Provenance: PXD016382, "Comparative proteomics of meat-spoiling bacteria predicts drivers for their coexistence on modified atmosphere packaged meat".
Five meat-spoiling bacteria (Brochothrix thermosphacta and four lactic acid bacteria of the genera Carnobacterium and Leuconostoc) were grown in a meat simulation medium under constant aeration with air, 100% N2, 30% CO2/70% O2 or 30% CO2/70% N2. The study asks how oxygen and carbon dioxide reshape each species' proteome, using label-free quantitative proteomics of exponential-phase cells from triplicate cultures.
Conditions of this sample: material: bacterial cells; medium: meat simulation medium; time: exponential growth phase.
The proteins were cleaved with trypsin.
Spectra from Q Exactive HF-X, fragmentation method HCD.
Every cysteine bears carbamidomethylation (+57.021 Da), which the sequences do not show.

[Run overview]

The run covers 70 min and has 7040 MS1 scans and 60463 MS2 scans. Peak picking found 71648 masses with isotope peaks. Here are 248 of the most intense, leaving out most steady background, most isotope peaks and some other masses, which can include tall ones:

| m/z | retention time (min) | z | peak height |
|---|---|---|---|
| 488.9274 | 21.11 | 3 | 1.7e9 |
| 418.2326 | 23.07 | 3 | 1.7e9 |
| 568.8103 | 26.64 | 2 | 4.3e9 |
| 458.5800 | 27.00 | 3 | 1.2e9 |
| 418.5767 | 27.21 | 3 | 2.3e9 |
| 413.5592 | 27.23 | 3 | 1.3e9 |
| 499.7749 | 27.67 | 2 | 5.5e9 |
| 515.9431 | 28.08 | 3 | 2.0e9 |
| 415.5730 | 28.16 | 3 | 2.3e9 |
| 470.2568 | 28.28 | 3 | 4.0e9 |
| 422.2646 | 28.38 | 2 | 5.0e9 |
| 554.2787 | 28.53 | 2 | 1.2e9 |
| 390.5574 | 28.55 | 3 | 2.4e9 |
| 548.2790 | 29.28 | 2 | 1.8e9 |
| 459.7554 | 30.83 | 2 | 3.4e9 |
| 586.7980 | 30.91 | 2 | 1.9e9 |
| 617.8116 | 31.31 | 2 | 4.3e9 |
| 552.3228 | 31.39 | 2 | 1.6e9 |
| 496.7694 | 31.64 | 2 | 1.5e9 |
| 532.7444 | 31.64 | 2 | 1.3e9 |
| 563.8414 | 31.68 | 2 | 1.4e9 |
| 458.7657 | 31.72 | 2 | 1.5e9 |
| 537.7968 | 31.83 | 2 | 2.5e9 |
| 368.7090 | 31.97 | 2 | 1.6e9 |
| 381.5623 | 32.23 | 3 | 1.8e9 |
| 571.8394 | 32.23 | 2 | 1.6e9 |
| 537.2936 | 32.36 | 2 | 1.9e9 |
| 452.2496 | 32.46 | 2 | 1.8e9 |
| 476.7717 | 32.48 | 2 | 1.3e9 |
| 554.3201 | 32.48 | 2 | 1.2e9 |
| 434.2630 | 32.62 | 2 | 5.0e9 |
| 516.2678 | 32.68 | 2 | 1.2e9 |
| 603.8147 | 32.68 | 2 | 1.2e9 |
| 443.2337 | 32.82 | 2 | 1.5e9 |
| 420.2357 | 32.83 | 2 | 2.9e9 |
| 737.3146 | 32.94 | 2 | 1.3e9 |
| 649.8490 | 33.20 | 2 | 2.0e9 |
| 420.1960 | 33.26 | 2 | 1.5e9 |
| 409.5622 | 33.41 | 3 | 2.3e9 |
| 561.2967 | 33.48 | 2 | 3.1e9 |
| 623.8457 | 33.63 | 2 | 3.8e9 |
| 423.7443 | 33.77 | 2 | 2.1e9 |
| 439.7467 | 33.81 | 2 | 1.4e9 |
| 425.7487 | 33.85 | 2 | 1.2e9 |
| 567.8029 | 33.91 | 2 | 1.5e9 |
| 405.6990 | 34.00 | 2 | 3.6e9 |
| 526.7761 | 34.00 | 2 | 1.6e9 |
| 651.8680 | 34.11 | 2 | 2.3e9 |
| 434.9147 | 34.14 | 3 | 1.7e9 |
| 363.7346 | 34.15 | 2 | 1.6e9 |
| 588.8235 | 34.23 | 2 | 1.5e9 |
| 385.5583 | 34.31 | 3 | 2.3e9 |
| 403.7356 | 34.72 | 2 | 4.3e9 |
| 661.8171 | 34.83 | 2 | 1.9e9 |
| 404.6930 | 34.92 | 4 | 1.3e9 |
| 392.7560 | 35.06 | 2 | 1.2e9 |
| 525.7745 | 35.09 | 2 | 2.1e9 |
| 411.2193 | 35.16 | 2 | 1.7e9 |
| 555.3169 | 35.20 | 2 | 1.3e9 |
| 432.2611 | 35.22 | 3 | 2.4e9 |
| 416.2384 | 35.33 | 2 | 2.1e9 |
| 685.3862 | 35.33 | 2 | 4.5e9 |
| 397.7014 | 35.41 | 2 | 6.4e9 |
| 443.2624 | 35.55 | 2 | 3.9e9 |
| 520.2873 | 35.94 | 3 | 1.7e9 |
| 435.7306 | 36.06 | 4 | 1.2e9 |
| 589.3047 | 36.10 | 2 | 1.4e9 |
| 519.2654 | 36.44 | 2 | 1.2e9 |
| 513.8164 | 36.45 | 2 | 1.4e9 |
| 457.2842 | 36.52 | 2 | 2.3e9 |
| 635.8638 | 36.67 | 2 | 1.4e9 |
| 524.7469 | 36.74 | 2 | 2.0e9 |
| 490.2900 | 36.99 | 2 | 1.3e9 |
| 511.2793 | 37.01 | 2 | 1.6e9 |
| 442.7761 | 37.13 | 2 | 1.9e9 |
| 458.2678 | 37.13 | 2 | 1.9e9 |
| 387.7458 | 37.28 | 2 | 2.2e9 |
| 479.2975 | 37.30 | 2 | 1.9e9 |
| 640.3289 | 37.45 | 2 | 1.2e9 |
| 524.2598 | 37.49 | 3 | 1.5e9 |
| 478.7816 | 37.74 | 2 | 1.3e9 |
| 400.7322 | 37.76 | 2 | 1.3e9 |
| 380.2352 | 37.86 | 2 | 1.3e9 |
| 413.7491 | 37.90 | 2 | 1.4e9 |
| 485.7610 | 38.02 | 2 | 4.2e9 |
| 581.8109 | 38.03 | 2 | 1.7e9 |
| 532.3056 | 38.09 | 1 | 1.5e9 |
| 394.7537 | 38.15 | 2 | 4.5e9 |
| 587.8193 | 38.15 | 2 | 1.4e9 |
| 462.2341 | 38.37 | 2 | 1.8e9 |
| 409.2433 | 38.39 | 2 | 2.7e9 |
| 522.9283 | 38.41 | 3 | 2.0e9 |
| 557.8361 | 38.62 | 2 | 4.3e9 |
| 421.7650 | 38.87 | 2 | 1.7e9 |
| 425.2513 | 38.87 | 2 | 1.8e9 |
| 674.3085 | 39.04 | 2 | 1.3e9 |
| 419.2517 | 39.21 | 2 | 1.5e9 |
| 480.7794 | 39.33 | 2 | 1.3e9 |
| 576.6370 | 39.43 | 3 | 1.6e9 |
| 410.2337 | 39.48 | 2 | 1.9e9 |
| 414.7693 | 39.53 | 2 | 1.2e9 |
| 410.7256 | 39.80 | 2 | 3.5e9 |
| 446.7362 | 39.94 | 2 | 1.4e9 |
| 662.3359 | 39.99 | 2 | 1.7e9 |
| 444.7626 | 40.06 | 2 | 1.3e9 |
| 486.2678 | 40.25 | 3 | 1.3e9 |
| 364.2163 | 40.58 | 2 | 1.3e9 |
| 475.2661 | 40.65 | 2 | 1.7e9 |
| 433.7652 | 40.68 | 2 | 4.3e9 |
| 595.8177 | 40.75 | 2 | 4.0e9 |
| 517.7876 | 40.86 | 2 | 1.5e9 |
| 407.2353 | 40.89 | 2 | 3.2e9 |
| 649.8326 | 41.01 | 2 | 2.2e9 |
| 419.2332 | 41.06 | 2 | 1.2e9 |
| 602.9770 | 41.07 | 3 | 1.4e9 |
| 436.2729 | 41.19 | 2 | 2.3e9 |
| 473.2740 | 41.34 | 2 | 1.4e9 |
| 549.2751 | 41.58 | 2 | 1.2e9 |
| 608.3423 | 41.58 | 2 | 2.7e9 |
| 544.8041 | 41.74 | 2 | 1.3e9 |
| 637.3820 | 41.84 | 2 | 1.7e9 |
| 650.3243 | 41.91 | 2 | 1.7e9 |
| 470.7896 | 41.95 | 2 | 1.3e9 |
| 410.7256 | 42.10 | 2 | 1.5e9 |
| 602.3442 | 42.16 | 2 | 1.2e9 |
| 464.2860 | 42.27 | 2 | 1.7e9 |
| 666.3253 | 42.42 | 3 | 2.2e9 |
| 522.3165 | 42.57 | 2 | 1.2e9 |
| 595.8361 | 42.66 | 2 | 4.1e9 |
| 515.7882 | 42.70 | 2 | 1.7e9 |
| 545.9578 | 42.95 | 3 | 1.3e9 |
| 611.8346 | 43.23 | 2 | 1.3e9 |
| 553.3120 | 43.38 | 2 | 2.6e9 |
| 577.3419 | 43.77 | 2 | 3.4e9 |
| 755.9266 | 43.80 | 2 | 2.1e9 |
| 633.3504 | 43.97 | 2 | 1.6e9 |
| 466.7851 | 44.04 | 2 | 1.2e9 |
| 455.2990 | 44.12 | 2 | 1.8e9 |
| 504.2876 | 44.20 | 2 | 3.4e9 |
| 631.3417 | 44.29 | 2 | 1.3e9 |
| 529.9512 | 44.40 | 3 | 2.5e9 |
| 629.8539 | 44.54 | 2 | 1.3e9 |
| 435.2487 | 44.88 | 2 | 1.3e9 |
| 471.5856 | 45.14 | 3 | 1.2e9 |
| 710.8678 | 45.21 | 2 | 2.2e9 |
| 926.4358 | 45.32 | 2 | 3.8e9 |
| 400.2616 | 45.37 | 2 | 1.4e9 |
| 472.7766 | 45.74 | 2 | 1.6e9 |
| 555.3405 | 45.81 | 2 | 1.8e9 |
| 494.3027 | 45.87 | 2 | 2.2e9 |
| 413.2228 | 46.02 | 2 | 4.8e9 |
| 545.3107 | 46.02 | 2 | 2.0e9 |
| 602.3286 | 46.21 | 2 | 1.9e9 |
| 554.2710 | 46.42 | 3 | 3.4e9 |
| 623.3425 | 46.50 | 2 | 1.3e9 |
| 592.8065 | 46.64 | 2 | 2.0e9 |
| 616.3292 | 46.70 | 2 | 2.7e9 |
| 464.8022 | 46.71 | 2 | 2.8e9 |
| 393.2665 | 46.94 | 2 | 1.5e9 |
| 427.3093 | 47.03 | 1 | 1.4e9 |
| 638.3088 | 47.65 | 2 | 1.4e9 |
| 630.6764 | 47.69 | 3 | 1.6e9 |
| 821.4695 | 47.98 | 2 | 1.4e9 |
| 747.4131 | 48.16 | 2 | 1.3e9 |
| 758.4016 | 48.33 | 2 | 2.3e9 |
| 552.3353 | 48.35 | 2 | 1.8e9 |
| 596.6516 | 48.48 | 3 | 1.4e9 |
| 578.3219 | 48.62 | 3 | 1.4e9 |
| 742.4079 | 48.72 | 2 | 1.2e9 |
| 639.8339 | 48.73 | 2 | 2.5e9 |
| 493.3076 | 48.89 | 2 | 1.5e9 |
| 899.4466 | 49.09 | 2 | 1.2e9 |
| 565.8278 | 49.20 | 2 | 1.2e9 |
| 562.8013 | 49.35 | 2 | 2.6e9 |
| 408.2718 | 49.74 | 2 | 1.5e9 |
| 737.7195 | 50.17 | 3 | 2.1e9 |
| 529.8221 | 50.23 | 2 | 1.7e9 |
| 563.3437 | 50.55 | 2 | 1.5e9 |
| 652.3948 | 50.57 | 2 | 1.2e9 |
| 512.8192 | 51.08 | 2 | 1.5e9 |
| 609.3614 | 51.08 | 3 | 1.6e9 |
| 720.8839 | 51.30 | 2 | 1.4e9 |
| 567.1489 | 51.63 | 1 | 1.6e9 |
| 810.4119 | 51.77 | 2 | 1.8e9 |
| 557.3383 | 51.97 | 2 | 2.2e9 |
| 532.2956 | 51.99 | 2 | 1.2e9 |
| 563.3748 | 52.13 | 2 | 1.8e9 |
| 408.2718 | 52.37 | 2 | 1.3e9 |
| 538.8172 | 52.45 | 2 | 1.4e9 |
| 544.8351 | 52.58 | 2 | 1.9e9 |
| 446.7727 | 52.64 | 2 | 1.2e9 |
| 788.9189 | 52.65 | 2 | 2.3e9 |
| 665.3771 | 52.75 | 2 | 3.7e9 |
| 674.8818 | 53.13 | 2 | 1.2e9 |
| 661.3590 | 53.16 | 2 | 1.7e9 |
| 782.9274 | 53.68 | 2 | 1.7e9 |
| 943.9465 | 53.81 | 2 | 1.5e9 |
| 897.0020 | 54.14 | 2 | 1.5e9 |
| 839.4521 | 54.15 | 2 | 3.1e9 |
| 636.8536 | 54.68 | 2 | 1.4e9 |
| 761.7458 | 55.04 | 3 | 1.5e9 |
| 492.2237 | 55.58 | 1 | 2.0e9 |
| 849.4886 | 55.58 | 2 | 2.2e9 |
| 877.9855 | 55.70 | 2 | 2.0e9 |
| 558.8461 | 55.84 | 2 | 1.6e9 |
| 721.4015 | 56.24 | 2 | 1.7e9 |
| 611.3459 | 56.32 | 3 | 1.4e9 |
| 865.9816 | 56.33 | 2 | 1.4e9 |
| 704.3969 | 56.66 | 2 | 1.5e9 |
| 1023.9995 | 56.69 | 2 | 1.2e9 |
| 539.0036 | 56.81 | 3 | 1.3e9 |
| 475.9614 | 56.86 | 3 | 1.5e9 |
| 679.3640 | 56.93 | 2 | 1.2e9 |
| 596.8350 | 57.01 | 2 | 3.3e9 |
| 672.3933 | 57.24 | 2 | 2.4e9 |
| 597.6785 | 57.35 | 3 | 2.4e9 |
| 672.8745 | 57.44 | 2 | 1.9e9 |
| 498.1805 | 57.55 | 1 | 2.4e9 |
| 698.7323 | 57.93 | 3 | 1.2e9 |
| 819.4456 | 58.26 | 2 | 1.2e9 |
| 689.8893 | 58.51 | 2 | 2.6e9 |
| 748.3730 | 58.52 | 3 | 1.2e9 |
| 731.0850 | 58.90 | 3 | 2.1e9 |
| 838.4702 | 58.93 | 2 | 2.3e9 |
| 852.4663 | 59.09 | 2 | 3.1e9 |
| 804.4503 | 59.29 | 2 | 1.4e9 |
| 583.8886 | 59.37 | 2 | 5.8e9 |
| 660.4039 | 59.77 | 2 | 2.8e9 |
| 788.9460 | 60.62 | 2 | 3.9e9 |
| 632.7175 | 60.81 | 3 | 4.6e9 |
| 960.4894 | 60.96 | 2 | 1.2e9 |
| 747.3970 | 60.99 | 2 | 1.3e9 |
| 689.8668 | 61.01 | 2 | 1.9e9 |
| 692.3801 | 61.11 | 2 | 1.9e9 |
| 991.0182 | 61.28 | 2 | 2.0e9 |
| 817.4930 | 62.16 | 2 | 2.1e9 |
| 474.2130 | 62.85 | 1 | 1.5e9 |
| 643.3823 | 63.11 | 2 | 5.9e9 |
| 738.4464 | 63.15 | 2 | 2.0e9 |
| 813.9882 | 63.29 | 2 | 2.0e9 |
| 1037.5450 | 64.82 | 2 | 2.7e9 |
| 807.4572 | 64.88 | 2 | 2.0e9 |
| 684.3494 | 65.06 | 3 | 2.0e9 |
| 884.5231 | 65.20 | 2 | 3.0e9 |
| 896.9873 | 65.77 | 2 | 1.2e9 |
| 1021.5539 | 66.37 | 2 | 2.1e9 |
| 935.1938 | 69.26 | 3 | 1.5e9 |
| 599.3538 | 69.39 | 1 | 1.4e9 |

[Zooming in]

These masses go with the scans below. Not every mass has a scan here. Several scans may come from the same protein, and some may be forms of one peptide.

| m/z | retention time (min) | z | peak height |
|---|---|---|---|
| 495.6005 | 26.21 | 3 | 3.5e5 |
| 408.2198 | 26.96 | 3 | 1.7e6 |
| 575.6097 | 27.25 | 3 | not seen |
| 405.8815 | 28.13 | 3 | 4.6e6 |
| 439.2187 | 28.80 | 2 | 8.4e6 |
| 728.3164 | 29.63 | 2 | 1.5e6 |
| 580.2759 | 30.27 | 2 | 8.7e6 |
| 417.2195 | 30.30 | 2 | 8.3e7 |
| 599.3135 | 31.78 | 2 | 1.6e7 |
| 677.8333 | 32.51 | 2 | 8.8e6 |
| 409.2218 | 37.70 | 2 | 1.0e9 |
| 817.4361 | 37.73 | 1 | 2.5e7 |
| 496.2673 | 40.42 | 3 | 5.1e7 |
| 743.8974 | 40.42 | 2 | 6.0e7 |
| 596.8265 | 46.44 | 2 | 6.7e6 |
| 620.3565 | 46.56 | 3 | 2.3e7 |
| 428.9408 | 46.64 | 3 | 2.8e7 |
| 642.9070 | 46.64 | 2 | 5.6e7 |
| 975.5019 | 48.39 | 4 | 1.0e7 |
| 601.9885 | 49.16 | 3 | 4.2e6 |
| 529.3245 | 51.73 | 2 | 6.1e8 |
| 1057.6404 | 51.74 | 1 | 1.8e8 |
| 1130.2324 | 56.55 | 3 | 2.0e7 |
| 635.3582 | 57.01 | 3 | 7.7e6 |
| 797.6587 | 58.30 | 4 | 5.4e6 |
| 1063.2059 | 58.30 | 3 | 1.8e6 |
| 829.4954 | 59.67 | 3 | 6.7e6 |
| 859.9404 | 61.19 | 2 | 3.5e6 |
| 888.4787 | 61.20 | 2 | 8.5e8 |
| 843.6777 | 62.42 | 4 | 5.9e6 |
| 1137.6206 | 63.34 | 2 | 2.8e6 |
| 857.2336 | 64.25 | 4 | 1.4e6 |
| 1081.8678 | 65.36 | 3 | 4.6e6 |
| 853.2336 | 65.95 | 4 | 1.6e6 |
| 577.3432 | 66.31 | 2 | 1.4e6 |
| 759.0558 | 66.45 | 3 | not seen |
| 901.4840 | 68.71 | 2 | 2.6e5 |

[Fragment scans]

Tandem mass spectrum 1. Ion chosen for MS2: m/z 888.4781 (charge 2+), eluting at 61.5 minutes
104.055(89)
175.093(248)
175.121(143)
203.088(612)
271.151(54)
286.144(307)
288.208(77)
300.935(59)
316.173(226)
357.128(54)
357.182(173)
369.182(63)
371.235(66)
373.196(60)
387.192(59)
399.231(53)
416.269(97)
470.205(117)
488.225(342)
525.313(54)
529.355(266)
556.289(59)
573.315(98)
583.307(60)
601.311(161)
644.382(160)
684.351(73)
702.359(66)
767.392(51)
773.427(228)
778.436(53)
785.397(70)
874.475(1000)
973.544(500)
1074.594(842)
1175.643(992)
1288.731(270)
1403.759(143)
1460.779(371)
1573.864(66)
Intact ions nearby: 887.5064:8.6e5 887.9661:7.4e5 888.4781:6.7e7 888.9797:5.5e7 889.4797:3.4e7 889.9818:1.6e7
Call: MALGDLTTVTEDLQIR
ID confidence: very high
Source protein: Trigger factor (tig, A0A1D2L5E3)
Annotated peaks: 104.055 imm M; 175.093 a2; 175.121 y1; 203.088 b2; 286.144 LGD internal; 288.208 y2; 316.173 b3; 357.182 DLQ internal; 373.196 b4; 387.192 GDLT internal; 399.231 LGDL internal; 416.269 y3; 488.225 b5; 529.355 y4; 573.315 a6; 601.311 b6; 644.382 y5; 684.351 b7-18; 702.359 b7; 773.427 y6; 778.436 y14-18^2; 785.397 b8-18; 874.475 y7; 973.544 y8; 1074.594 y9; 1175.643 y10; 1288.731 y11; 1403.759 y12; 1460.779 y13; 1573.864 y14

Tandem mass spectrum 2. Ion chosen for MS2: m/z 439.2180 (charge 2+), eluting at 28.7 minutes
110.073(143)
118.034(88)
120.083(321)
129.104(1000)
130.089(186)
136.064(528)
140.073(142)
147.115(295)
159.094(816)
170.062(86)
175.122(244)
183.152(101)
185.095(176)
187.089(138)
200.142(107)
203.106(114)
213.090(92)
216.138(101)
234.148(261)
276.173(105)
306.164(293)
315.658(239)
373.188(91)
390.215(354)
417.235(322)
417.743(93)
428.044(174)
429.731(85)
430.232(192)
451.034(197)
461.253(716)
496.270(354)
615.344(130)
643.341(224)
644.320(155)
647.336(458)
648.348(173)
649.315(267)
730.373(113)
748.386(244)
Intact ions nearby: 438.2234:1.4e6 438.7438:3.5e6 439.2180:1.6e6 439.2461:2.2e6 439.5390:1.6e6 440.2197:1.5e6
Call: ETWANTR
ID confidence: very high
Source protein: Uncharacterized protein (CNY62_04005, A0A1D2LZ16)
Annotated peaks: 159.094 imm W; 175.122 y1; 203.106 a2; 213.090 b2-18; 276.173 y2; 315.658 y5-17^2; 373.188 y3-17; 390.215 y3; 461.253 y4; 647.336 y5; 730.373 y6-18; 748.386 y6

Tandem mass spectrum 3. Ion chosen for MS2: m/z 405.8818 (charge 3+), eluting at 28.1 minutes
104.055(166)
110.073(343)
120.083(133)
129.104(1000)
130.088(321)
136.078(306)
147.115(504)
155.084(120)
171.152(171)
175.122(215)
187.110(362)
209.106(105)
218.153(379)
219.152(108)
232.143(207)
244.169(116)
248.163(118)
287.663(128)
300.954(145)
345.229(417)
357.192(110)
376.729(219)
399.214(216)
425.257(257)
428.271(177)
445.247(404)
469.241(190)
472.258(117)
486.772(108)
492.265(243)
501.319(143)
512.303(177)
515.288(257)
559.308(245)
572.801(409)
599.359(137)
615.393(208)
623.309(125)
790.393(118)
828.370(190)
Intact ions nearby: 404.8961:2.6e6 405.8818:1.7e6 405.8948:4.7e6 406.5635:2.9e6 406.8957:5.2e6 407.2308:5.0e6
Call: AN[Deamidated]GYGHGAVAVAK
ID confidence: very high
Source protein: Alanine racemase (CNY62_09360, A0A1D2LLD6)
Annotated peaks: 110.073 imm H; 129.104 y1-18; 130.088 y1-17; 136.078 imm Y; 147.115 y1; 218.153 y2; 244.169 y5^2; 376.729 y8^2; 486.772 y10^2; 515.288 y11^2; 572.801 y12^2; 615.393 y7; 828.370 b9

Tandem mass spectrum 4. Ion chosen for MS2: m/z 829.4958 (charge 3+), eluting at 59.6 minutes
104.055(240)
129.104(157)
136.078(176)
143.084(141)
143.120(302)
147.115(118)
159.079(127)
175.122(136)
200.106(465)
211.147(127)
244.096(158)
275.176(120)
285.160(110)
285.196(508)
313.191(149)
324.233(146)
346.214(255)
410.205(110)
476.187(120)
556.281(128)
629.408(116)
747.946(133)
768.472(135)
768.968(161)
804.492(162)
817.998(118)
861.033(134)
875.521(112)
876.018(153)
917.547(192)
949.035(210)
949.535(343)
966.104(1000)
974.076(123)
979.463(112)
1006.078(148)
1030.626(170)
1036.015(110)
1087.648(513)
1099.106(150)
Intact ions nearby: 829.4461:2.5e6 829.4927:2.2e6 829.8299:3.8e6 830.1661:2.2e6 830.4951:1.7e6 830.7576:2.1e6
Call: AAGINEPIIILAPIRAEDVAIAQK
ID confidence: very high
Source protein: Alanine racemase (CNY62_09360, A0A1D2LLD6)
Annotated peaks: 129.104 y1-18; 143.084 b2; 147.115 y1; 200.106 b3; 211.147 PI internal; 244.096 NE internal; 275.176 y2; 285.160 GIN internal; 285.196 a4; 313.191 b4; 324.233 PII internal; 346.214 y3; 556.281 b6; 629.408 y6; 747.946 y14^2; 804.492 y15^2; 861.033 y16^2; 966.104 y18^2; 1006.078 b20-17^2; 1030.626 y19^2; 1087.648 y20^2

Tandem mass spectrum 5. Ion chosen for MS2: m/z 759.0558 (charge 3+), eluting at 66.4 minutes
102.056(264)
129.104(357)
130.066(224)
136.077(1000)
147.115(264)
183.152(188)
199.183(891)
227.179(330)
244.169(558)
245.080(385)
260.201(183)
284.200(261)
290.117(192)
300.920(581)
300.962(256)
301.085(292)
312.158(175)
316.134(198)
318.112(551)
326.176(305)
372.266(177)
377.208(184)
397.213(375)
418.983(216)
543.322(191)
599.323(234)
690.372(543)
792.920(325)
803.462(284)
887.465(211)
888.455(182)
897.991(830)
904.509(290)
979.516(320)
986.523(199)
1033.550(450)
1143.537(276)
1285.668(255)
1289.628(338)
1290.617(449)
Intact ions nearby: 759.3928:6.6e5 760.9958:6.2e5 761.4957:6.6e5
Call: DELAKDIDNEVETLAELTEK
ID confidence: high
Source protein: Trigger factor (tig, A0A1D2L5E3)
Annotated peaks: 102.056 imm E; 129.104 y1-18; 147.115 y1; 245.080 b2; 377.208 y3; 690.372 y6; 803.462 y7; 904.509 y8; 1033.550 y9; 1143.537 b10

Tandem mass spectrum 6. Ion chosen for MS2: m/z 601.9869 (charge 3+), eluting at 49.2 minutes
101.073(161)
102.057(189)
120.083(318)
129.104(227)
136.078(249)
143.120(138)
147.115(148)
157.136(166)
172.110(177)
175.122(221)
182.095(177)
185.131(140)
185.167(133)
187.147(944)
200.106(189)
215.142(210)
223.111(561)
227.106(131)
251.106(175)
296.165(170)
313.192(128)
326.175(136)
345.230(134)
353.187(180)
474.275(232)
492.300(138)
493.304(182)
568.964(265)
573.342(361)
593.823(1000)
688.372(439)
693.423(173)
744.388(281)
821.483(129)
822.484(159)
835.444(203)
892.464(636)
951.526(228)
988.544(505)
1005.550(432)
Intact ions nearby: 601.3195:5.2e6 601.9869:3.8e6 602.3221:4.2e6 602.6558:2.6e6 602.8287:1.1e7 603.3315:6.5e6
Call: none found

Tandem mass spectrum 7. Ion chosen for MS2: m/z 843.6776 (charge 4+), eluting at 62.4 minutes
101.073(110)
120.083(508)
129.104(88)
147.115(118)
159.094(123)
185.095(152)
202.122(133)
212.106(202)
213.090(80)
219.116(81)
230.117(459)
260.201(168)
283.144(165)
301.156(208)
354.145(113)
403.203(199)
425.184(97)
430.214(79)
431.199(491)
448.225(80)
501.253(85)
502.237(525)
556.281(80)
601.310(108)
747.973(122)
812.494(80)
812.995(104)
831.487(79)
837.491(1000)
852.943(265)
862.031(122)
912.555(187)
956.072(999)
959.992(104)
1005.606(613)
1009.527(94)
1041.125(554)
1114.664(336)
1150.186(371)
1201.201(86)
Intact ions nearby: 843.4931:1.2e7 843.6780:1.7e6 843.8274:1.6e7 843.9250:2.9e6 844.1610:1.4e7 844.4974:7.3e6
Call: ENQALGQAVENAEVDVPEVMIEQETEMLKK
ID confidence: low
Source protein: Trigger factor (tig, A0A1D2L5E3), if the peptide is right
Annotated peaks: 101.073 imm Q; 129.104 y1-18; 147.115 y1; 354.145 b3-18; 425.184 b4-18; 556.281 b5; 852.943 y14^2; 959.992 y16^2; 1009.527 y17^2

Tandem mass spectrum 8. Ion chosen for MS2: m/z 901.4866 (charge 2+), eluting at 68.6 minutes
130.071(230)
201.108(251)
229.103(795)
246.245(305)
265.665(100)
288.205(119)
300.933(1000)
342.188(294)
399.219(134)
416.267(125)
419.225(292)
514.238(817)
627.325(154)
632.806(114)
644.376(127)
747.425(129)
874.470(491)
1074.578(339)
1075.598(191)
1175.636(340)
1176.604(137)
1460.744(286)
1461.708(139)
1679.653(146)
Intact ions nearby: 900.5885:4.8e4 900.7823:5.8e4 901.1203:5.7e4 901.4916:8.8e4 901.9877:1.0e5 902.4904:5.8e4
Compared with scan 1, this peptide measures about 26.02 Da heavier. Recurring here: scan 1's y2, y3, y5, y7, y9 and y10. Shifted by that mass: scan 1's b2 to 229.103, b3 to 342.188, b5 to 514.238, b6 to 627.325.
Call: [Delta:H(2)C(2)]-MALGDLTTVTEDLQIR
ID confidence: high
Source protein: Trigger factor (tig, A0A1D2L5E3)
Annotated peaks: 130.071 a1; 201.108 a2; 229.103 b2; 288.205 y2; 342.188 b3; 416.267 y3; 514.238 b5; 627.325 b6; 644.376 y5; 874.470 y7; 1074.578 y9; 1175.636 y10; 1460.744 y13

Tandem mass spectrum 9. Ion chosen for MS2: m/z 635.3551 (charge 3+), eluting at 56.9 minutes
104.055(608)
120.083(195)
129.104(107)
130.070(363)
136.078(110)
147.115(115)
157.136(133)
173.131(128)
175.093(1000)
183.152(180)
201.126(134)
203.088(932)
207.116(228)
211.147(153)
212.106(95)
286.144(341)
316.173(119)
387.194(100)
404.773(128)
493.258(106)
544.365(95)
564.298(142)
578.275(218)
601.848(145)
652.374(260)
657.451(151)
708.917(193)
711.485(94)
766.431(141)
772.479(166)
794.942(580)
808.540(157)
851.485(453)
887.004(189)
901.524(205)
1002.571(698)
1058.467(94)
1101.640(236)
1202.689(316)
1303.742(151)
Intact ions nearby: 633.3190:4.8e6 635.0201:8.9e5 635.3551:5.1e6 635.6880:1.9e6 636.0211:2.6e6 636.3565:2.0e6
Against scan 1, this peptide measures about 128.10 Da heavier. The peaks in common include that scan's b2 and b3. Moved by the same mass: scan 1's y3 to 544.365 (y4 here), y4 to 657.451 (y5 here), y5 to 772.479 (y6 here), y6 to 901.524 (y7 here), y7 to 1002.571 (y8 here).
Call: MALGDLTTVTEDLQIRK
ID confidence: very high
Source protein: Trigger factor (tig, A0A1D2L5E3)
Annotated peaks: 104.055 imm M; 129.104 y1-18; 147.115 y1; 173.131 TV-28 internal; 175.093 a2; 201.126 TV internal; 203.088 b2; 286.144 LGD internal; 316.173 b3; 387.194 GDLT internal; 544.365 y4; 601.848 y10^2; 652.374 y11^2; 657.451 y5; 708.917 y12^2; 766.431 y13^2; 772.479 y6; 794.942 y14^2; 851.485 y15^2; 887.004 y16^2; 901.524 y7; 1002.571 y8; 1101.640 y9; 1202.689 y10; 1303.742 y11

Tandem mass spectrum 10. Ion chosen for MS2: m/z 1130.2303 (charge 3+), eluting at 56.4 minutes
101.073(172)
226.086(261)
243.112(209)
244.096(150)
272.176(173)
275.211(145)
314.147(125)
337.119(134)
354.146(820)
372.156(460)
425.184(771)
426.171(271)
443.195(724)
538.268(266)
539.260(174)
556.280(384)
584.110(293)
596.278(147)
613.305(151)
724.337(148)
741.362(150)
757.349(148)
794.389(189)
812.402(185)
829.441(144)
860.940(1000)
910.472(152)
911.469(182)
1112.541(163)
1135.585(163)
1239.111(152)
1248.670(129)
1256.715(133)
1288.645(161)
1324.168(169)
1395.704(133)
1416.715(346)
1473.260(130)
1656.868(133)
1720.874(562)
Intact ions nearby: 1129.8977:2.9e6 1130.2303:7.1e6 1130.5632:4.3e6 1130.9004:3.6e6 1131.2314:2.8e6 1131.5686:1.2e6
Call: ENQALGQAVENAEVDVPEVM[Oxidation]IEQETEMLKK picked at isotope +1
ID confidence: high
Source protein: Trigger factor (tig, A0A1D2L5E3)
Annotated peaks: 101.073 imm Q; 226.086 b2-18; 243.112 NQ internal; 244.096 b2; 275.211 y2; 354.146 b3-18; 372.156 b3; 425.184 b4-18; 426.171 b4-17; 443.195 b4; 538.268 b5-18; 556.280 b5; 596.278 b6-17; 613.305 b6; 724.337 b7-17; 741.362 b7; 794.389 b8-18; 812.402 b8; 860.940 y14^2; 910.472 y15^2; 911.469 b9; 1135.585 y9; 1239.111 y21^2; 1248.670 y10; 1288.645 y22^2; 1324.168 y23^2; 1395.704 y11; 1416.715 y25^2; 1473.260 y26^2; 1656.868 y14-64; 1720.874 y14

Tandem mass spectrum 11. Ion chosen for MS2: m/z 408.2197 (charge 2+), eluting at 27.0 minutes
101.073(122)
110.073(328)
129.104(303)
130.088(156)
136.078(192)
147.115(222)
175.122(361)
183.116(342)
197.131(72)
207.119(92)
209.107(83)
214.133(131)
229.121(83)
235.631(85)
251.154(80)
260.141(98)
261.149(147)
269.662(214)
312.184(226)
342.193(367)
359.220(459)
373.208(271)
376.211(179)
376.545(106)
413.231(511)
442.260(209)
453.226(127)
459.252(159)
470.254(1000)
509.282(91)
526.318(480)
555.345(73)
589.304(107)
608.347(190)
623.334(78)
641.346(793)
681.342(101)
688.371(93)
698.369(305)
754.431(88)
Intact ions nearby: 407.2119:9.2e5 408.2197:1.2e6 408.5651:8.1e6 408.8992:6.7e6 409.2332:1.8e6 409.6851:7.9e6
Call: MTLGTHR
ID confidence: low
Source protein: Alanine racemase (CNY62_09360, A0A1D2LLD6), if the peptide is right
Annotated peaks: 110.073 imm H; 175.122 y1; 235.631 y4^2; 312.184 y2; 413.231 y3; 453.226 y4-17; 470.254 y4
Probably mixed in: RGQQIDLTHR/3 at m/z 408.56, with 214.133 b2; 342.193 b3; 526.318 y4; 641.346 y5; 698.369 b6; 754.431 y6

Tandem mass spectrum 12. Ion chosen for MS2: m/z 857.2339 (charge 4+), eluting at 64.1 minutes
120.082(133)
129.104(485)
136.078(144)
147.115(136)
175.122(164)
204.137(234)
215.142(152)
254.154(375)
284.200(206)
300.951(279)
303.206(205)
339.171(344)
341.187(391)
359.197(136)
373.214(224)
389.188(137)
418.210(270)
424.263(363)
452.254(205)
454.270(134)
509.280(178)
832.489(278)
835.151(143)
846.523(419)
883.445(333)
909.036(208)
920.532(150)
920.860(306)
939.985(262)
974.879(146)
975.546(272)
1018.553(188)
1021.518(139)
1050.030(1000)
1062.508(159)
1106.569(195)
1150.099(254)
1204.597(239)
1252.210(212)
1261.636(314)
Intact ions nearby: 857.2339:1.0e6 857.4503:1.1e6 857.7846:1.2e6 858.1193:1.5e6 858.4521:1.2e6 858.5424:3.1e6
Call: LGIAM[Oxidation]YGLSPSMEIKPMLPYQLKPALALFSK picked at isotope +2
ID confidence: very low
Other contenders: LGIAMYGLSPSM[Oxidation]EIKPMLPYQLKPALALFSK picked at isotope +2, very low
Source protein: Alanine racemase (CNY62_09360, A0A1D2LLD6), if the peptide is right
Annotated peaks, assuming the first: 120.082 imm F; 129.104 y1-18; 136.078 imm Y; 147.115 y1; 284.200 b3; 846.523 y8; 909.036 y16^2; 920.532 y25^3; 920.860 y25^3 isotope; 974.879 y26^3; 1106.569 b11

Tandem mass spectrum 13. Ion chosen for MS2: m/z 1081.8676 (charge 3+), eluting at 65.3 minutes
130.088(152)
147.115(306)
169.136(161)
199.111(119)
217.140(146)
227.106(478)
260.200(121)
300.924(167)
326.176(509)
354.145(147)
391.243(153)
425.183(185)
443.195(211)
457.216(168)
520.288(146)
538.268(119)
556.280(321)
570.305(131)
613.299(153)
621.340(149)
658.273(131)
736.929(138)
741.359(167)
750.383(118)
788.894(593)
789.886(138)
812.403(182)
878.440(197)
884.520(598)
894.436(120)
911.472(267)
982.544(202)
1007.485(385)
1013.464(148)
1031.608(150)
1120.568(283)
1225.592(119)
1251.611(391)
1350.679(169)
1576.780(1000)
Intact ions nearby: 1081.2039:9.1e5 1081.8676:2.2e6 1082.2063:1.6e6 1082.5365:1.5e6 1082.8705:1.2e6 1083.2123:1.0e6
Call: ENQALGQAVENAEVDVPEVMIEQETEMLK
ID confidence: very high
Source protein: Trigger factor (tig, A0A1D2L5E3)
Annotated peaks: 130.088 y1-17; 147.115 y1; 199.111 PE-28 internal; 227.106 PE internal; 260.200 y2; 326.176 VPE internal; 354.145 b3-18; 391.243 y3; 425.183 b4-18; 443.195 b4; 457.216 PEVM internal; 520.288 y4; 538.268 b5-18; 556.280 b5; 570.305 PEVMI internal; 613.299 b6; 621.340 y5; 741.359 b7; 750.383 y6; 788.894 y13^2; 812.403 b8; 878.440 y7; 894.436 b9-17; 911.472 b9; 1007.485 y8; 1120.568 y9; 1225.592 b12; 1251.611 y10; 1350.679 y11; 1576.780 y13

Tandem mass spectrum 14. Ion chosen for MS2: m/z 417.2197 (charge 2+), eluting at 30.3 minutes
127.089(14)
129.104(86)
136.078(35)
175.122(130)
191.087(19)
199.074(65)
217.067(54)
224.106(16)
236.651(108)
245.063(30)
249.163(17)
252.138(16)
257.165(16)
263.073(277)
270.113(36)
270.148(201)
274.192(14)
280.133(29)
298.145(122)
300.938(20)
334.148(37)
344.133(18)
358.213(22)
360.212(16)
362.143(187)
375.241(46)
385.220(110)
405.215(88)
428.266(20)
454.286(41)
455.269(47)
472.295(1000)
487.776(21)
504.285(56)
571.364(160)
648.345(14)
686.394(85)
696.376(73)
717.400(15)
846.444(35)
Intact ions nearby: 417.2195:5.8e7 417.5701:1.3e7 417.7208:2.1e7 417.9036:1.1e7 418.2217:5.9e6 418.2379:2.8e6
Call: M[Oxidation]DVPTVR
ID confidence: very high
Source protein: Trigger factor (tig, A0A1D2L5E3)
Annotated peaks: 175.122 y1; 199.074 b2-64; 236.651 y4^2; 245.063 b2-18; 257.165 y2-17; 263.073 b2; 274.192 y2; 298.145 b3-64; 334.148 a3; 344.133 b3-18; 358.213 y3-17; 362.143 b3; 375.241 y3; 385.220 p-64^2; 454.286 y4-18; 455.269 y4-17; 472.295 y4; 571.364 y5; 686.394 y6

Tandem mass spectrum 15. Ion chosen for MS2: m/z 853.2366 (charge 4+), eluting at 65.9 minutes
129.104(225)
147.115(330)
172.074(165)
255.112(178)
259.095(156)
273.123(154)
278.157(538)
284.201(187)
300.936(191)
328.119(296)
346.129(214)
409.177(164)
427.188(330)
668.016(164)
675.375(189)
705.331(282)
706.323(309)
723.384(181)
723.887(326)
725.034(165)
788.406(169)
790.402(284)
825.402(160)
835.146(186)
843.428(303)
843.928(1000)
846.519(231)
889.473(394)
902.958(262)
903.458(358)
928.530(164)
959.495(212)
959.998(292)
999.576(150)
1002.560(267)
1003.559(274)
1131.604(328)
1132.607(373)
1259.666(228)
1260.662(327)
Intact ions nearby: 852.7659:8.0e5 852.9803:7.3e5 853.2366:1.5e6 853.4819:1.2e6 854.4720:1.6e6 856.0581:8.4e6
Call: unassigned

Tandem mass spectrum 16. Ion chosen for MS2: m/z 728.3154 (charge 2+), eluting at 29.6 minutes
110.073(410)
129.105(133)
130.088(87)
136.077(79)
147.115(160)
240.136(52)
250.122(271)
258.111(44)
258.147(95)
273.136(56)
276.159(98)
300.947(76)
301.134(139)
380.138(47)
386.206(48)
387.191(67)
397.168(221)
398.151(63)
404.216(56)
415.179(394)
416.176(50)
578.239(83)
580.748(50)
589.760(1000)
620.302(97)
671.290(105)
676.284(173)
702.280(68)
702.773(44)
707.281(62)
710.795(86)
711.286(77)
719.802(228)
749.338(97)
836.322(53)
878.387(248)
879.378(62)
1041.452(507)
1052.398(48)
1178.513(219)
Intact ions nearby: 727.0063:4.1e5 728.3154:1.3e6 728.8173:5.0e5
Call: NYHYEESEQEK
ID confidence: very high
Source protein: Uncharacterized protein (CNY62_04005, A0A1D2LZ16)
Annotated peaks: 110.073 imm H; 129.105 y1-18; 130.088 y1-17; 136.077 imm Y; 147.115 y1; 250.122 a2; 258.111 EQ internal; 258.147 y2-18; 273.136 YH-28 internal; 276.159 y2; 301.134 YH internal; 386.206 y3-18; 387.191 y3-17; 397.168 b3-18; 398.151 b3-17; 404.216 y3; 415.179 b3; 578.239 b4; 580.748 y9-18^2; 589.760 y9^2; 620.302 y5; 671.290 y10^2; 707.281 b5; 719.802 p-17^2; 749.338 y6; 836.322 b6; 878.387 y7; 1041.452 y8; 1052.398 b8; 1178.513 y9

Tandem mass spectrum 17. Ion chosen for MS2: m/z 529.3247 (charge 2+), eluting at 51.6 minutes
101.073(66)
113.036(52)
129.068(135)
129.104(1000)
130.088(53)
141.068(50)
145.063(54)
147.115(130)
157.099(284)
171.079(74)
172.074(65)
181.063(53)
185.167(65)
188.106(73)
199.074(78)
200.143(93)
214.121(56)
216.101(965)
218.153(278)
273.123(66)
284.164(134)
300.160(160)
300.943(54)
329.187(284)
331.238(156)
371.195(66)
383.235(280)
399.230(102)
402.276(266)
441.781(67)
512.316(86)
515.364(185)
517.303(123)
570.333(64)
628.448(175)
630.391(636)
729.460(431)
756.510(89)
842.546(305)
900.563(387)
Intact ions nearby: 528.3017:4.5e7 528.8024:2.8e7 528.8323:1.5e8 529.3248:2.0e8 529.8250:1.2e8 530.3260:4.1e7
Call: TNLVLDAIAK
ID confidence: very high
Source protein: Trigger factor (tig, A0A1D2L5E3)
Annotated peaks: 129.104 y1-18; 130.088 y1-17; 147.115 y1; 188.106 a2; 199.074 b2-17; 200.143 y2-18; 216.101 b2; 218.153 y2; 300.160 LDA internal; 329.187 b3; 331.238 y3; 371.195 DAIA internal; 399.230 VLDA internal; 402.276 y4; 517.303 y5; 630.391 y6; 729.460 y7; 842.546 y8

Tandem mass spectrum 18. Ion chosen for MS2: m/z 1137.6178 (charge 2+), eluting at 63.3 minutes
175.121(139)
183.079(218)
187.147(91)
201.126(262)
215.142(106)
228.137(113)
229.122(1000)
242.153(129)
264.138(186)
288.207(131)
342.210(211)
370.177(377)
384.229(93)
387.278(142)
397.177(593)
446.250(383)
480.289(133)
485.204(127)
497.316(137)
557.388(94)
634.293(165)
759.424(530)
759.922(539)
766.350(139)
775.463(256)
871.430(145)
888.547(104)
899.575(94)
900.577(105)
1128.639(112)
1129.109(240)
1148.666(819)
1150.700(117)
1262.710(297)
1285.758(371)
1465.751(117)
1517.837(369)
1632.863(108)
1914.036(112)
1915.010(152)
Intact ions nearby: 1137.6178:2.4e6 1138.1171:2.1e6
Call: QLIAAIQAGIDELQKDESGFK
ID confidence: low
Other contenders: QLLEAGVHFGHQTRRWNPK, very low
Source protein: Uncharacterized protein (CNY62_04005, A0A1D2LZ16), if the peptide is right
Annotated peaks, assuming the first: 242.153 b2; 480.289 b5-17; 497.316 b5; 1129.109 p-17^2

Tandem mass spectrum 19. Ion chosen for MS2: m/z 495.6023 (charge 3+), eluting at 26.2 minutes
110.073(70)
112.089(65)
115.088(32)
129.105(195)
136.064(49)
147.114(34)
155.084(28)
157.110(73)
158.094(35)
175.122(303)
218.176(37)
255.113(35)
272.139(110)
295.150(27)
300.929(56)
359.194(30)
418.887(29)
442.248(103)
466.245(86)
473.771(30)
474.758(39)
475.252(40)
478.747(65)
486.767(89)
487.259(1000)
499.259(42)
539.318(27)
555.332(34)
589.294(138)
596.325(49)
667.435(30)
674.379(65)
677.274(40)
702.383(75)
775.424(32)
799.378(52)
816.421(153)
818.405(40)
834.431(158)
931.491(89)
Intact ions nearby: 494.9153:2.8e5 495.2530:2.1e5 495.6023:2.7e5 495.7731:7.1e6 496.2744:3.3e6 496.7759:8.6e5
Call: no confident match

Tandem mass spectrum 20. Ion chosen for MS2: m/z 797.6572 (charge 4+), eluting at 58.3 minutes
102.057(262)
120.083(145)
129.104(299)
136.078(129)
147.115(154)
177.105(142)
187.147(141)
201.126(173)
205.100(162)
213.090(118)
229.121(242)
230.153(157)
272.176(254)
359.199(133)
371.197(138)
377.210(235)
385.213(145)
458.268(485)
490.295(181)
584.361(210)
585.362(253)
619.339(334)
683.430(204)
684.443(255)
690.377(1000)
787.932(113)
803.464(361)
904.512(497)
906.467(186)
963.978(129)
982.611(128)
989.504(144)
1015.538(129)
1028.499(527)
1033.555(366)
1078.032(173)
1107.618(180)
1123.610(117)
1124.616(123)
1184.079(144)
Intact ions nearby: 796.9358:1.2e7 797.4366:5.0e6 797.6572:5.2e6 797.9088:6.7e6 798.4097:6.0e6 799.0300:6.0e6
Relative to scan 5, the neutral mass is about 912.45 Da heavier. Recurring here: scan 5's y1, y3, y6, y7, y8 and y9.
Call: TKEVPELDDELAKDIDN[Deamidated]EVETLAELTEK
ID confidence: high
Source protein: Trigger factor (tig, A0A1D2L5E3)
Annotated peaks: 102.057 imm E; 129.104 y1-18; 147.115 y1; 201.126 EV-28 internal; 229.121 EV internal; 230.153 b2; 359.199 b3; 377.210 y3; 458.268 b4; 490.295 y4; 619.339 y5; 690.377 y6; 803.464 y7; 904.512 y8; 906.467 b16^2; 963.978 b17^2; 1015.538 y9-18; 1028.499 b18^2; 1033.555 y9; 1078.032 b19^2; 1184.079 b21-18^2

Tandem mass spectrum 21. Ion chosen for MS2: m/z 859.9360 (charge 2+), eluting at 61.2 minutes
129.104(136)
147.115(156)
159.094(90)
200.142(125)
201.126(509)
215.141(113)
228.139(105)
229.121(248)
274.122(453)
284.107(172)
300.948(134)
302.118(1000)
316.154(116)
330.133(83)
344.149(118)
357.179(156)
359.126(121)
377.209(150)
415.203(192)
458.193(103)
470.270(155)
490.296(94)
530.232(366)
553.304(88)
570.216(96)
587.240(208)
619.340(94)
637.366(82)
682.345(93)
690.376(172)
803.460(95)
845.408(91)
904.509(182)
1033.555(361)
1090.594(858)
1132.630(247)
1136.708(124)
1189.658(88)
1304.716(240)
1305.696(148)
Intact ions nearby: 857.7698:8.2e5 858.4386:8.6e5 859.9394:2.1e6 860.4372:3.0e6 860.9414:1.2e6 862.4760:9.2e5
Relative to scan 5, this peptide measures about 556.29 Da lighter. Shared peaks include scan 5's y1, y3, y6, y7, y8 and y9. Shifted by that mass: scan 5's b10 to 587.240 (b5 here).
Call: DIDNEVETLAELTEK
ID confidence: very high
Source protein: Trigger factor (tig, A0A1D2L5E3)
Annotated peaks: 129.104 y1-18; 147.115 y1; 201.126 a2; 229.121 b2; 316.154 a3; 344.149 b3; 359.126 DNE internal; 377.209 y3; 458.193 b4; 490.296 y4; 570.216 b5-17; 587.240 b5; 619.340 y5; 690.376 y6; 803.460 y7; 904.509 y8; 1033.555 y9; 1132.630 y10
Probably mixed in: DWLDVPNLEVEYVK/2 at m/z 859.94, with 302.118 b2; 415.203 b3; 530.232 b4; 637.366 y5; 1090.594 y9; 1189.658 y10

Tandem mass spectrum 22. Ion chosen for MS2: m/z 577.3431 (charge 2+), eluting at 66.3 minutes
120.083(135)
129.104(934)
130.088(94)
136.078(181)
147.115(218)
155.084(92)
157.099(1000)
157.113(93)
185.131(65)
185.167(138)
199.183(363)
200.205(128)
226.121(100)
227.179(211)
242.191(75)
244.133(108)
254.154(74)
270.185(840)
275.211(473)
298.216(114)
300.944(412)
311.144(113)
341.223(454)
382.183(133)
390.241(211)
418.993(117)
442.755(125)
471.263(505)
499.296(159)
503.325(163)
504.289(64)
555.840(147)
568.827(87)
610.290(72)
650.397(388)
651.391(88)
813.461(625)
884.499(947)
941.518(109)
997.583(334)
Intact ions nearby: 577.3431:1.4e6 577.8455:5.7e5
Call: no confident match

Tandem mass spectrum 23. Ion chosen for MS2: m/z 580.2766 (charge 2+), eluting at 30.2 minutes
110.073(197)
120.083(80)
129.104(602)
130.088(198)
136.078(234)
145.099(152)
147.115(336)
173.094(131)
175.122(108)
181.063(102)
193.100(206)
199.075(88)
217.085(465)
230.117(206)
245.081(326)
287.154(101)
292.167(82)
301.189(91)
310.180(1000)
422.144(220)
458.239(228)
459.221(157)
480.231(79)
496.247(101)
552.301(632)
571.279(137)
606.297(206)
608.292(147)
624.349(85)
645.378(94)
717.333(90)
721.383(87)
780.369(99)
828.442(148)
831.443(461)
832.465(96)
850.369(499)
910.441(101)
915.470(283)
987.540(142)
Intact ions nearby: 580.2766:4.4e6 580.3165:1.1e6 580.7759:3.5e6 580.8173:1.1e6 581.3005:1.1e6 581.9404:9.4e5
Call: DESGFKADYK
ID confidence: high
Source protein: Uncharacterized protein (CNY62_04005, A0A1D2LZ16)
Annotated peaks: 120.083 imm F; 129.104 y1-18; 130.088 y1-17; 136.078 imm Y; 147.115 y1; 217.085 a2; 245.081 b2; 292.167 y2-18; 310.180 y2; 458.239 y8^2; 496.247 y4; 624.349 y5; 717.333 b7-18; 828.442 y7; 850.369 b8; 915.470 y8

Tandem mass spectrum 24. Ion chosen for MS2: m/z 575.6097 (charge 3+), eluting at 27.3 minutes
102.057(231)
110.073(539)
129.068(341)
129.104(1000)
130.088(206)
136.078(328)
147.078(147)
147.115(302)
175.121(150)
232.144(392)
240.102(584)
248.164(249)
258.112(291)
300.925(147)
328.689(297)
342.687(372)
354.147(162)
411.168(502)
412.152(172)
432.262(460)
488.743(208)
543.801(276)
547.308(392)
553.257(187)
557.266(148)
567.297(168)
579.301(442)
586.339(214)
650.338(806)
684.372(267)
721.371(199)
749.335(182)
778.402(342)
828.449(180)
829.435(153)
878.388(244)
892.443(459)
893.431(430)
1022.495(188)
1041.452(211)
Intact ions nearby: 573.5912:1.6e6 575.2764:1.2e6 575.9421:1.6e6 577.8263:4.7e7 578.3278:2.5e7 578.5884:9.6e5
Against scan 16, the neutral mass is about 269.19 Da heavier. Shared peaks include scan 16's y1, y6, y7 and y8. Shifted by that mass: scan 16's b3 to 684.372 (b5 here).
Call: RINYHYEESEQEK
ID confidence: very high
Source protein: Uncharacterized protein (CNY62_04005, A0A1D2LZ16)
Annotated peaks: 102.057 imm E; 110.073 imm H; 129.104 y1-18; 130.088 y1-17; 136.078 imm Y; 147.115 y1; 342.687 b5^2; 488.743 b7^2; 547.308 b4; 684.372 b5; 749.335 y6; 878.388 y7; 1041.452 y8

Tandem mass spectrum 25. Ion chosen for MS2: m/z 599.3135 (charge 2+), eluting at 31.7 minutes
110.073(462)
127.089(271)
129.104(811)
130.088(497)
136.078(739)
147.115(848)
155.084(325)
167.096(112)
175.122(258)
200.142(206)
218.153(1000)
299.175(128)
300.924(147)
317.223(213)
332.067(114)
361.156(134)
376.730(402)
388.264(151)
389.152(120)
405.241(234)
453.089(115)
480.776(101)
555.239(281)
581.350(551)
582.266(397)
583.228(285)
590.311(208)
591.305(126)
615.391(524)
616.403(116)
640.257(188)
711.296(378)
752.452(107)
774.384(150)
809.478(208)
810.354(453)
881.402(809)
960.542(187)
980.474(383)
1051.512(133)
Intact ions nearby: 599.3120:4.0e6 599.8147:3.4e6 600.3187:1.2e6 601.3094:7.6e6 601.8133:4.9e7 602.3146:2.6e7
Compared with scan 3, this peptide measures about 18.01 Da lighter. Shared peaks include that scan's y1, y2, y7 and y8^2.
Call: AN[Ammonia-loss]GYGHGAVAVAK
ID confidence: moderate
Source protein: Alanine racemase (CNY62_09360, A0A1D2LLD6), if the peptide is right
Annotated peaks: 110.073 imm H; 129.104 y1-18; 130.088 y1-17; 136.078 imm Y; 147.115 y1; 200.142 y2-18; 218.153 y2; 299.175 GAVA internal; 317.223 y3; 361.156 a4; 376.730 y8^2; 388.264 y4; 389.152 b4; 405.241 y9^2; 555.239 a6; 583.228 b6; 590.311 p-18^2; 615.391 y7; 640.257 b7; 711.296 b8; 752.452 y8; 809.478 y9; 881.402 b10; 980.474 b11; 1051.512 b12

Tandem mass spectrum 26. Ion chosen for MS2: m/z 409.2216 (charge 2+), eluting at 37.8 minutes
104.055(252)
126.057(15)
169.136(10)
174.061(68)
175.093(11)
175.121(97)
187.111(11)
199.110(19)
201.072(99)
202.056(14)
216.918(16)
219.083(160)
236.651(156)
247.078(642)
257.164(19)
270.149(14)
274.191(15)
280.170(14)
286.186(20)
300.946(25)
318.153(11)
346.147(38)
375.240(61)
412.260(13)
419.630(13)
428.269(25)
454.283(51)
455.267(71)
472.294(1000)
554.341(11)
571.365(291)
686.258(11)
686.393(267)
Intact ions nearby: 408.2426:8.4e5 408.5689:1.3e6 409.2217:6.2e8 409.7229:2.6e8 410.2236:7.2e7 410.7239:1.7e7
Relative to scan 14, this peptide measures about 16.00 Da lighter. Shared peaks include scan 14's y1, y2, y3, y4, y4^2, y5 and y6. Moved by the same mass: scan 14's b2 to 247.078, b3 to 346.147.
Call: MDVPTVR
ID confidence: very high
Source protein: Trigger factor (tig, A0A1D2L5E3)
Annotated peaks: 104.055 imm M; 175.121 y1; 199.110 PT internal; 219.083 a2; 236.651 y4^2; 247.078 b2; 257.164 y2-17; 274.191 y2; 286.186 y5^2; 318.153 a3; 346.147 b3; 375.240 y3; 454.283 y4-18; 455.267 y4-17; 472.294 y4; 554.341 y5-17; 571.365 y5; 686.393 y6

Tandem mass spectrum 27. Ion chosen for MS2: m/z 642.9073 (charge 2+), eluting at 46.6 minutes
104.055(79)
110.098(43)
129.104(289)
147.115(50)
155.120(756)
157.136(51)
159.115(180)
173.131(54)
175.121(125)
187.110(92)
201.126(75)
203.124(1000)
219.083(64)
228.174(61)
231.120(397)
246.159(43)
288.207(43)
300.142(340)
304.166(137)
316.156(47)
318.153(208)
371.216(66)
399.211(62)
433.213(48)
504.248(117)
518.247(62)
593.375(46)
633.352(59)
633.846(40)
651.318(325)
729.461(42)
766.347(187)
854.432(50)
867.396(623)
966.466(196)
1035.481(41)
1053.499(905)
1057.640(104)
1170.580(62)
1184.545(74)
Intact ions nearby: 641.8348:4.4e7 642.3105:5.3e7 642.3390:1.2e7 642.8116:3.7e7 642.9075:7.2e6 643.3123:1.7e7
Call: VKTNLVLDAIAK
ID confidence: high
Source protein: Trigger factor (tig, A0A1D2L5E3)
Annotated peaks: 129.104 y1-18; 147.115 y1; 201.126 y2-17; 228.174 b2; 593.375 y11^2; 729.461 y7; 1057.640 y10
Probably mixed in: VMSVTDFAEER/2 at m/z 642.31, with 175.121 y1; 231.120 b2; 304.166 y2; 318.153 b3; 433.213 y3; 504.248 y4; 651.318 y5; 766.347 y6; 867.396 y7; 966.466 y8; 1053.499 y9; 1184.545 y10

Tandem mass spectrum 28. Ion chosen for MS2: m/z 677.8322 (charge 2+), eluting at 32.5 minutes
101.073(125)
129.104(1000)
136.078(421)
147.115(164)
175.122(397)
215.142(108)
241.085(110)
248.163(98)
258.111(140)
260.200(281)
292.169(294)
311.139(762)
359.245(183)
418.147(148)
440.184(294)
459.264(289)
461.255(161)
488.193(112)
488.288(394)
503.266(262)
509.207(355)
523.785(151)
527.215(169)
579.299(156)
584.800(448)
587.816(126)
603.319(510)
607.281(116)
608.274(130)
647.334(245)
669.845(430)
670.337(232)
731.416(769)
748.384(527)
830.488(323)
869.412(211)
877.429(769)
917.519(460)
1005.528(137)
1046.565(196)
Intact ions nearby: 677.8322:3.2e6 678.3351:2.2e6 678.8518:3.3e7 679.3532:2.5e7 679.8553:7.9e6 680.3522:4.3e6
Relative to scan 2, this peptide measures about 477.23 Da heavier. Recurring here: that scan's y1, y4, y5 and y6.
Call: ADYKETWANTR
ID confidence: very high
Source protein: Uncharacterized protein (CNY62_04005, A0A1D2LZ16)
Annotated peaks: 136.078 imm Y; 175.122 y1; 461.255 y4; 503.266 y8^2; 584.800 y9^2; 607.281 b5; 647.334 y5; 748.384 y6; 877.429 y7; 1005.528 y8

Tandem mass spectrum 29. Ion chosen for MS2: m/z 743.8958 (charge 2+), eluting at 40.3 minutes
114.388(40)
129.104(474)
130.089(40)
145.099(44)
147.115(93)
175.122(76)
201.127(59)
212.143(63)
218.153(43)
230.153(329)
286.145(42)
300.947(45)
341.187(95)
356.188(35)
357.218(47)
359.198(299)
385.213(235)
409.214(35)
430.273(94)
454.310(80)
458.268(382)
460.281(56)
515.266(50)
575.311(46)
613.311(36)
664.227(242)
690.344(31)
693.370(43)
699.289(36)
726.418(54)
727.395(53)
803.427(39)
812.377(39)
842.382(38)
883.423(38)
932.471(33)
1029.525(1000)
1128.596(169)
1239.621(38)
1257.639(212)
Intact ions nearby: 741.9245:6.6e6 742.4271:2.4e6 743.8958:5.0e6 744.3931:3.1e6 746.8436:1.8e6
Relative to scan 20, this peptide measures about 1700.82 Da lighter. Shared peaks include scan 20's b2, b3, b4 and y1.
Call: TKEVPELDDELAK
ID confidence: very high
Source protein: Trigger factor (tig, A0A1D2L5E3)
Annotated peaks: 129.104 y1-18; 130.089 y1-17; 147.115 y1; 201.127 y2-17; 212.143 b2-18; 218.153 y2; 230.153 b2; 341.187 b3-18; 357.218 KEV internal; 359.198 b3; 430.273 a4; 458.268 b4; 460.281 y4; 515.266 y9^2; 575.311 y5; 690.344 y6; 693.370 y12^2; 699.289 PELDDE internal; 803.427 y7; 932.471 y8; 1029.525 y9; 1128.596 y10; 1239.621 y11-18; 1257.639 y11

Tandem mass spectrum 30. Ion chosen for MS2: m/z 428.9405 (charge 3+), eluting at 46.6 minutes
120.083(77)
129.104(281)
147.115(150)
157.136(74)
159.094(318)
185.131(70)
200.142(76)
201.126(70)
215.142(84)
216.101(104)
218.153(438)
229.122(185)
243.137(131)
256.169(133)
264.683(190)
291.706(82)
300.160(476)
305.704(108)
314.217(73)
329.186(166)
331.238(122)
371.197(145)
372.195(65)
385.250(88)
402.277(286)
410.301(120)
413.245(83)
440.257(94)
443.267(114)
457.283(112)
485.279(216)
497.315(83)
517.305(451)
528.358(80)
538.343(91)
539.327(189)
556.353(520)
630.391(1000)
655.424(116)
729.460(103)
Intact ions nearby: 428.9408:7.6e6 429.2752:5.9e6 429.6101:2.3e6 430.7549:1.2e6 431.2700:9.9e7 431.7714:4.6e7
Against scan 17, the neutral mass is about 227.16 Da heavier. Shared peaks include scan 17's y1, y2, y3, y4, y5, y6 and y7. Moved by the same mass: that scan's b2 to 443.267 (b4 here), b3 to 556.353 (b5 here).
Call: VKTNLVLDAIAK
ID confidence: very high
Source protein: Trigger factor (tig, A0A1D2L5E3)
Annotated peaks: 129.104 y1-18; 147.115 y1; 157.136 AI-28 internal; 185.131 AI internal; 200.142 y2-18; 201.126 y2-17; 216.101 TN internal; 218.153 y2; 229.122 LD internal; 256.169 AIA internal; 300.160 LDA internal; 329.186 TNL internal; 331.238 y3; 371.197 DAIA internal; 385.250 y4-17; 402.277 y4; 413.245 LDAI internal; 443.267 b4; 457.283 KTNL internal; 517.305 y5; 528.358 a5; 538.343 b5-18; 539.327 b5-17; 556.353 b5; 630.391 y6; 655.424 b6; 729.460 y7

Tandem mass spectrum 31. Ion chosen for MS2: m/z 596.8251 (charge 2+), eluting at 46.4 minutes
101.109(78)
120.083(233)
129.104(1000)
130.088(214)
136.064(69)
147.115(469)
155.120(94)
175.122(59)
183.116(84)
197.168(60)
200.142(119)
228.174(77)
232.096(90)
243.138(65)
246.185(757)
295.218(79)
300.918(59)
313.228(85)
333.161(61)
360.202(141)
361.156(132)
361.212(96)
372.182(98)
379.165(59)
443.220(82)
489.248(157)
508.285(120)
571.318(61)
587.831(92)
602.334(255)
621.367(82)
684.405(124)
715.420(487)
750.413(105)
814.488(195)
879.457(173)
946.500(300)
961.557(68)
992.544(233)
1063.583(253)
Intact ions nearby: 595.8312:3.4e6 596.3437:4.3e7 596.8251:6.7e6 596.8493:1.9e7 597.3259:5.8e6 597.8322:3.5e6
Call: SGSFVLIEGQR
ID confidence: high
Source protein: Alanine racemase (CNY62_09360, A0A1D2LLD6)
Annotated peaks: 120.083 imm F; 175.122 y1; 232.096 b3; 360.202 y3; 361.156 b4-18; 379.165 b4; 489.248 y4; 602.334 y5; 715.420 y6; 814.488 y7; 961.557 y8
Probably mixed in: KAIEEIFDVK/2 at m/z 596.34, with 147.115 y1; 200.142 b2; 246.185 y2; 313.228 b3; 361.212 y3; 508.285 y4; 571.318 b5; 621.367 y5; 684.405 b6; 750.413 y6; 879.457 y7; 946.500 b8; 992.544 y8; 1063.583 y9

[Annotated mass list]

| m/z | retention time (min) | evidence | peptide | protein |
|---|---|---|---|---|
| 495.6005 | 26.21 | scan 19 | no label | - |
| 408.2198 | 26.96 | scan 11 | MTLGTHR (uncertain) | Alanine racemase (A0A1D2LLD6), if the peptide is right |
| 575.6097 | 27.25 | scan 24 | RINYHYEESEQEK | Uncharacterized protein (A0A1D2LZ16) |
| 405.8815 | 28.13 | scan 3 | AN[Deamidated]GYGHGAVAVAK | Alanine racemase (A0A1D2LLD6) |
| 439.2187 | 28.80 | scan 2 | ETWANTR | Uncharacterized protein (A0A1D2LZ16) |
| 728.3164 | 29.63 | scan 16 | NYHYEESEQEK | Uncharacterized protein (A0A1D2LZ16) |
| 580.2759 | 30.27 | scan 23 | DESGFKADYK | Uncharacterized protein (A0A1D2LZ16) |
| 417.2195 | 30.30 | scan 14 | M[Oxidation]DVPTVR | tig |
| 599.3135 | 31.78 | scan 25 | AN[Ammonia-loss]GYGHGAVAVAK (uncertain) | Alanine racemase (A0A1D2LLD6), if the peptide is right |
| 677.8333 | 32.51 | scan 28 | ADYKETWANTR | Uncharacterized protein (A0A1D2LZ16) |
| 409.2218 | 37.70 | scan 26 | MDVPTVR | tig |
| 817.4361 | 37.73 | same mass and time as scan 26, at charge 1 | MDVPTVR | tig |
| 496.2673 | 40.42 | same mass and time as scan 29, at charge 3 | TKEVPELDDELAK | tig |
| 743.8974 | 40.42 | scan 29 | TKEVPELDDELAK | tig |
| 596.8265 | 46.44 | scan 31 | SGSFVLIEGQR | Alanine racemase (A0A1D2LLD6) |
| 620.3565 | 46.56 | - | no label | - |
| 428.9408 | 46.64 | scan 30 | VKTNLVLDAIAK | tig |
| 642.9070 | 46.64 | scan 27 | VKTNLVLDAIAK | tig |
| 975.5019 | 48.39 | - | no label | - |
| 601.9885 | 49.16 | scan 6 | no label | - |
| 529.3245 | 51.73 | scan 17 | TNLVLDAIAK | tig |
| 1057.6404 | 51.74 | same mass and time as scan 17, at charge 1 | TNLVLDAIAK | tig |
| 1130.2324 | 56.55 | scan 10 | ENQALGQAVENAEVDVPEVM[Oxidation]IEQETEMLKK picked at isotope +1 | tig |
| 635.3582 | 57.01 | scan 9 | MALGDLTTVTEDLQIRK | tig |
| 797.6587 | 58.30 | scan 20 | TKEVPELDDELAKDIDN[Deamidated]EVETLAELTEK | tig |
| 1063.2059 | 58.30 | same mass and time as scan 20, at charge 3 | TKEVPELDDELAKDIDN[Deamidated]EVETLAELTEK | tig |
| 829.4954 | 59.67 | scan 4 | AAGINEPIIILAPIRAEDVAIAQK | Alanine racemase (A0A1D2LLD6) |
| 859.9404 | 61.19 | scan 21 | DIDNEVETLAELTEK | tig |
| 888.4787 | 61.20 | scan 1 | MALGDLTTVTEDLQIR | tig |
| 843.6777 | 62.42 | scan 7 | ENQALGQAVENAEVDVPEVMIEQETEMLKK (uncertain) | tig, if the peptide is right |
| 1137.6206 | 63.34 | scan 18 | QLIAAIQAGIDELQKDESGFK (uncertain) | Uncharacterized protein (A0A1D2LZ16), if the peptide is right |
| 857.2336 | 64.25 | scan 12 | LGIAM[Oxidation]YGLSPSMEIKPMLPYQLKPALALFSK picked at isotope +2 (only a guess) | Alanine racemase (A0A1D2LLD6), if the peptide is right |
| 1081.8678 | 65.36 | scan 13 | ENQALGQAVENAEVDVPEVMIEQETEMLK | tig |
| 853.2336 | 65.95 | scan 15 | no label | - |
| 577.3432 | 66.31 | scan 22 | no label | - |
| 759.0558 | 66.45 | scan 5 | DELAKDIDNEVETLAELTEK | tig |
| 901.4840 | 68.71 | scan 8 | [Delta:H(2)C(2)]-MALGDLTTVTEDLQIR | tig |

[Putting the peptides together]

- Scans 1, 5, 8, 9, 10, 13, 14, 17, 20, 21, 26, 27, 29 and 30: 11 peptides of Trigger factor (tig, A0A1D2L5E3). These scans cover residues 243-270, 288-317, 356-367 and 391-414 of its 426 residues. Scan 7 may belong here too.
- Scans 2, 16, 23, 24 and 28: 5 peptides of Uncharacterized protein (CNY62_04005, A0A1D2LZ16). These scans cover residues 26-38 and 93-109 of its 156 residues. Scan 18 may belong here too.
- Scans 3, 4 and 31: 3 peptides of Alanine racemase (CNY62_09360, A0A1D2LLD6). These scans cover residues 41-53, 76-99 and 295-305 of its 371 residues. Scans 11, 12 and 25 may belong here too.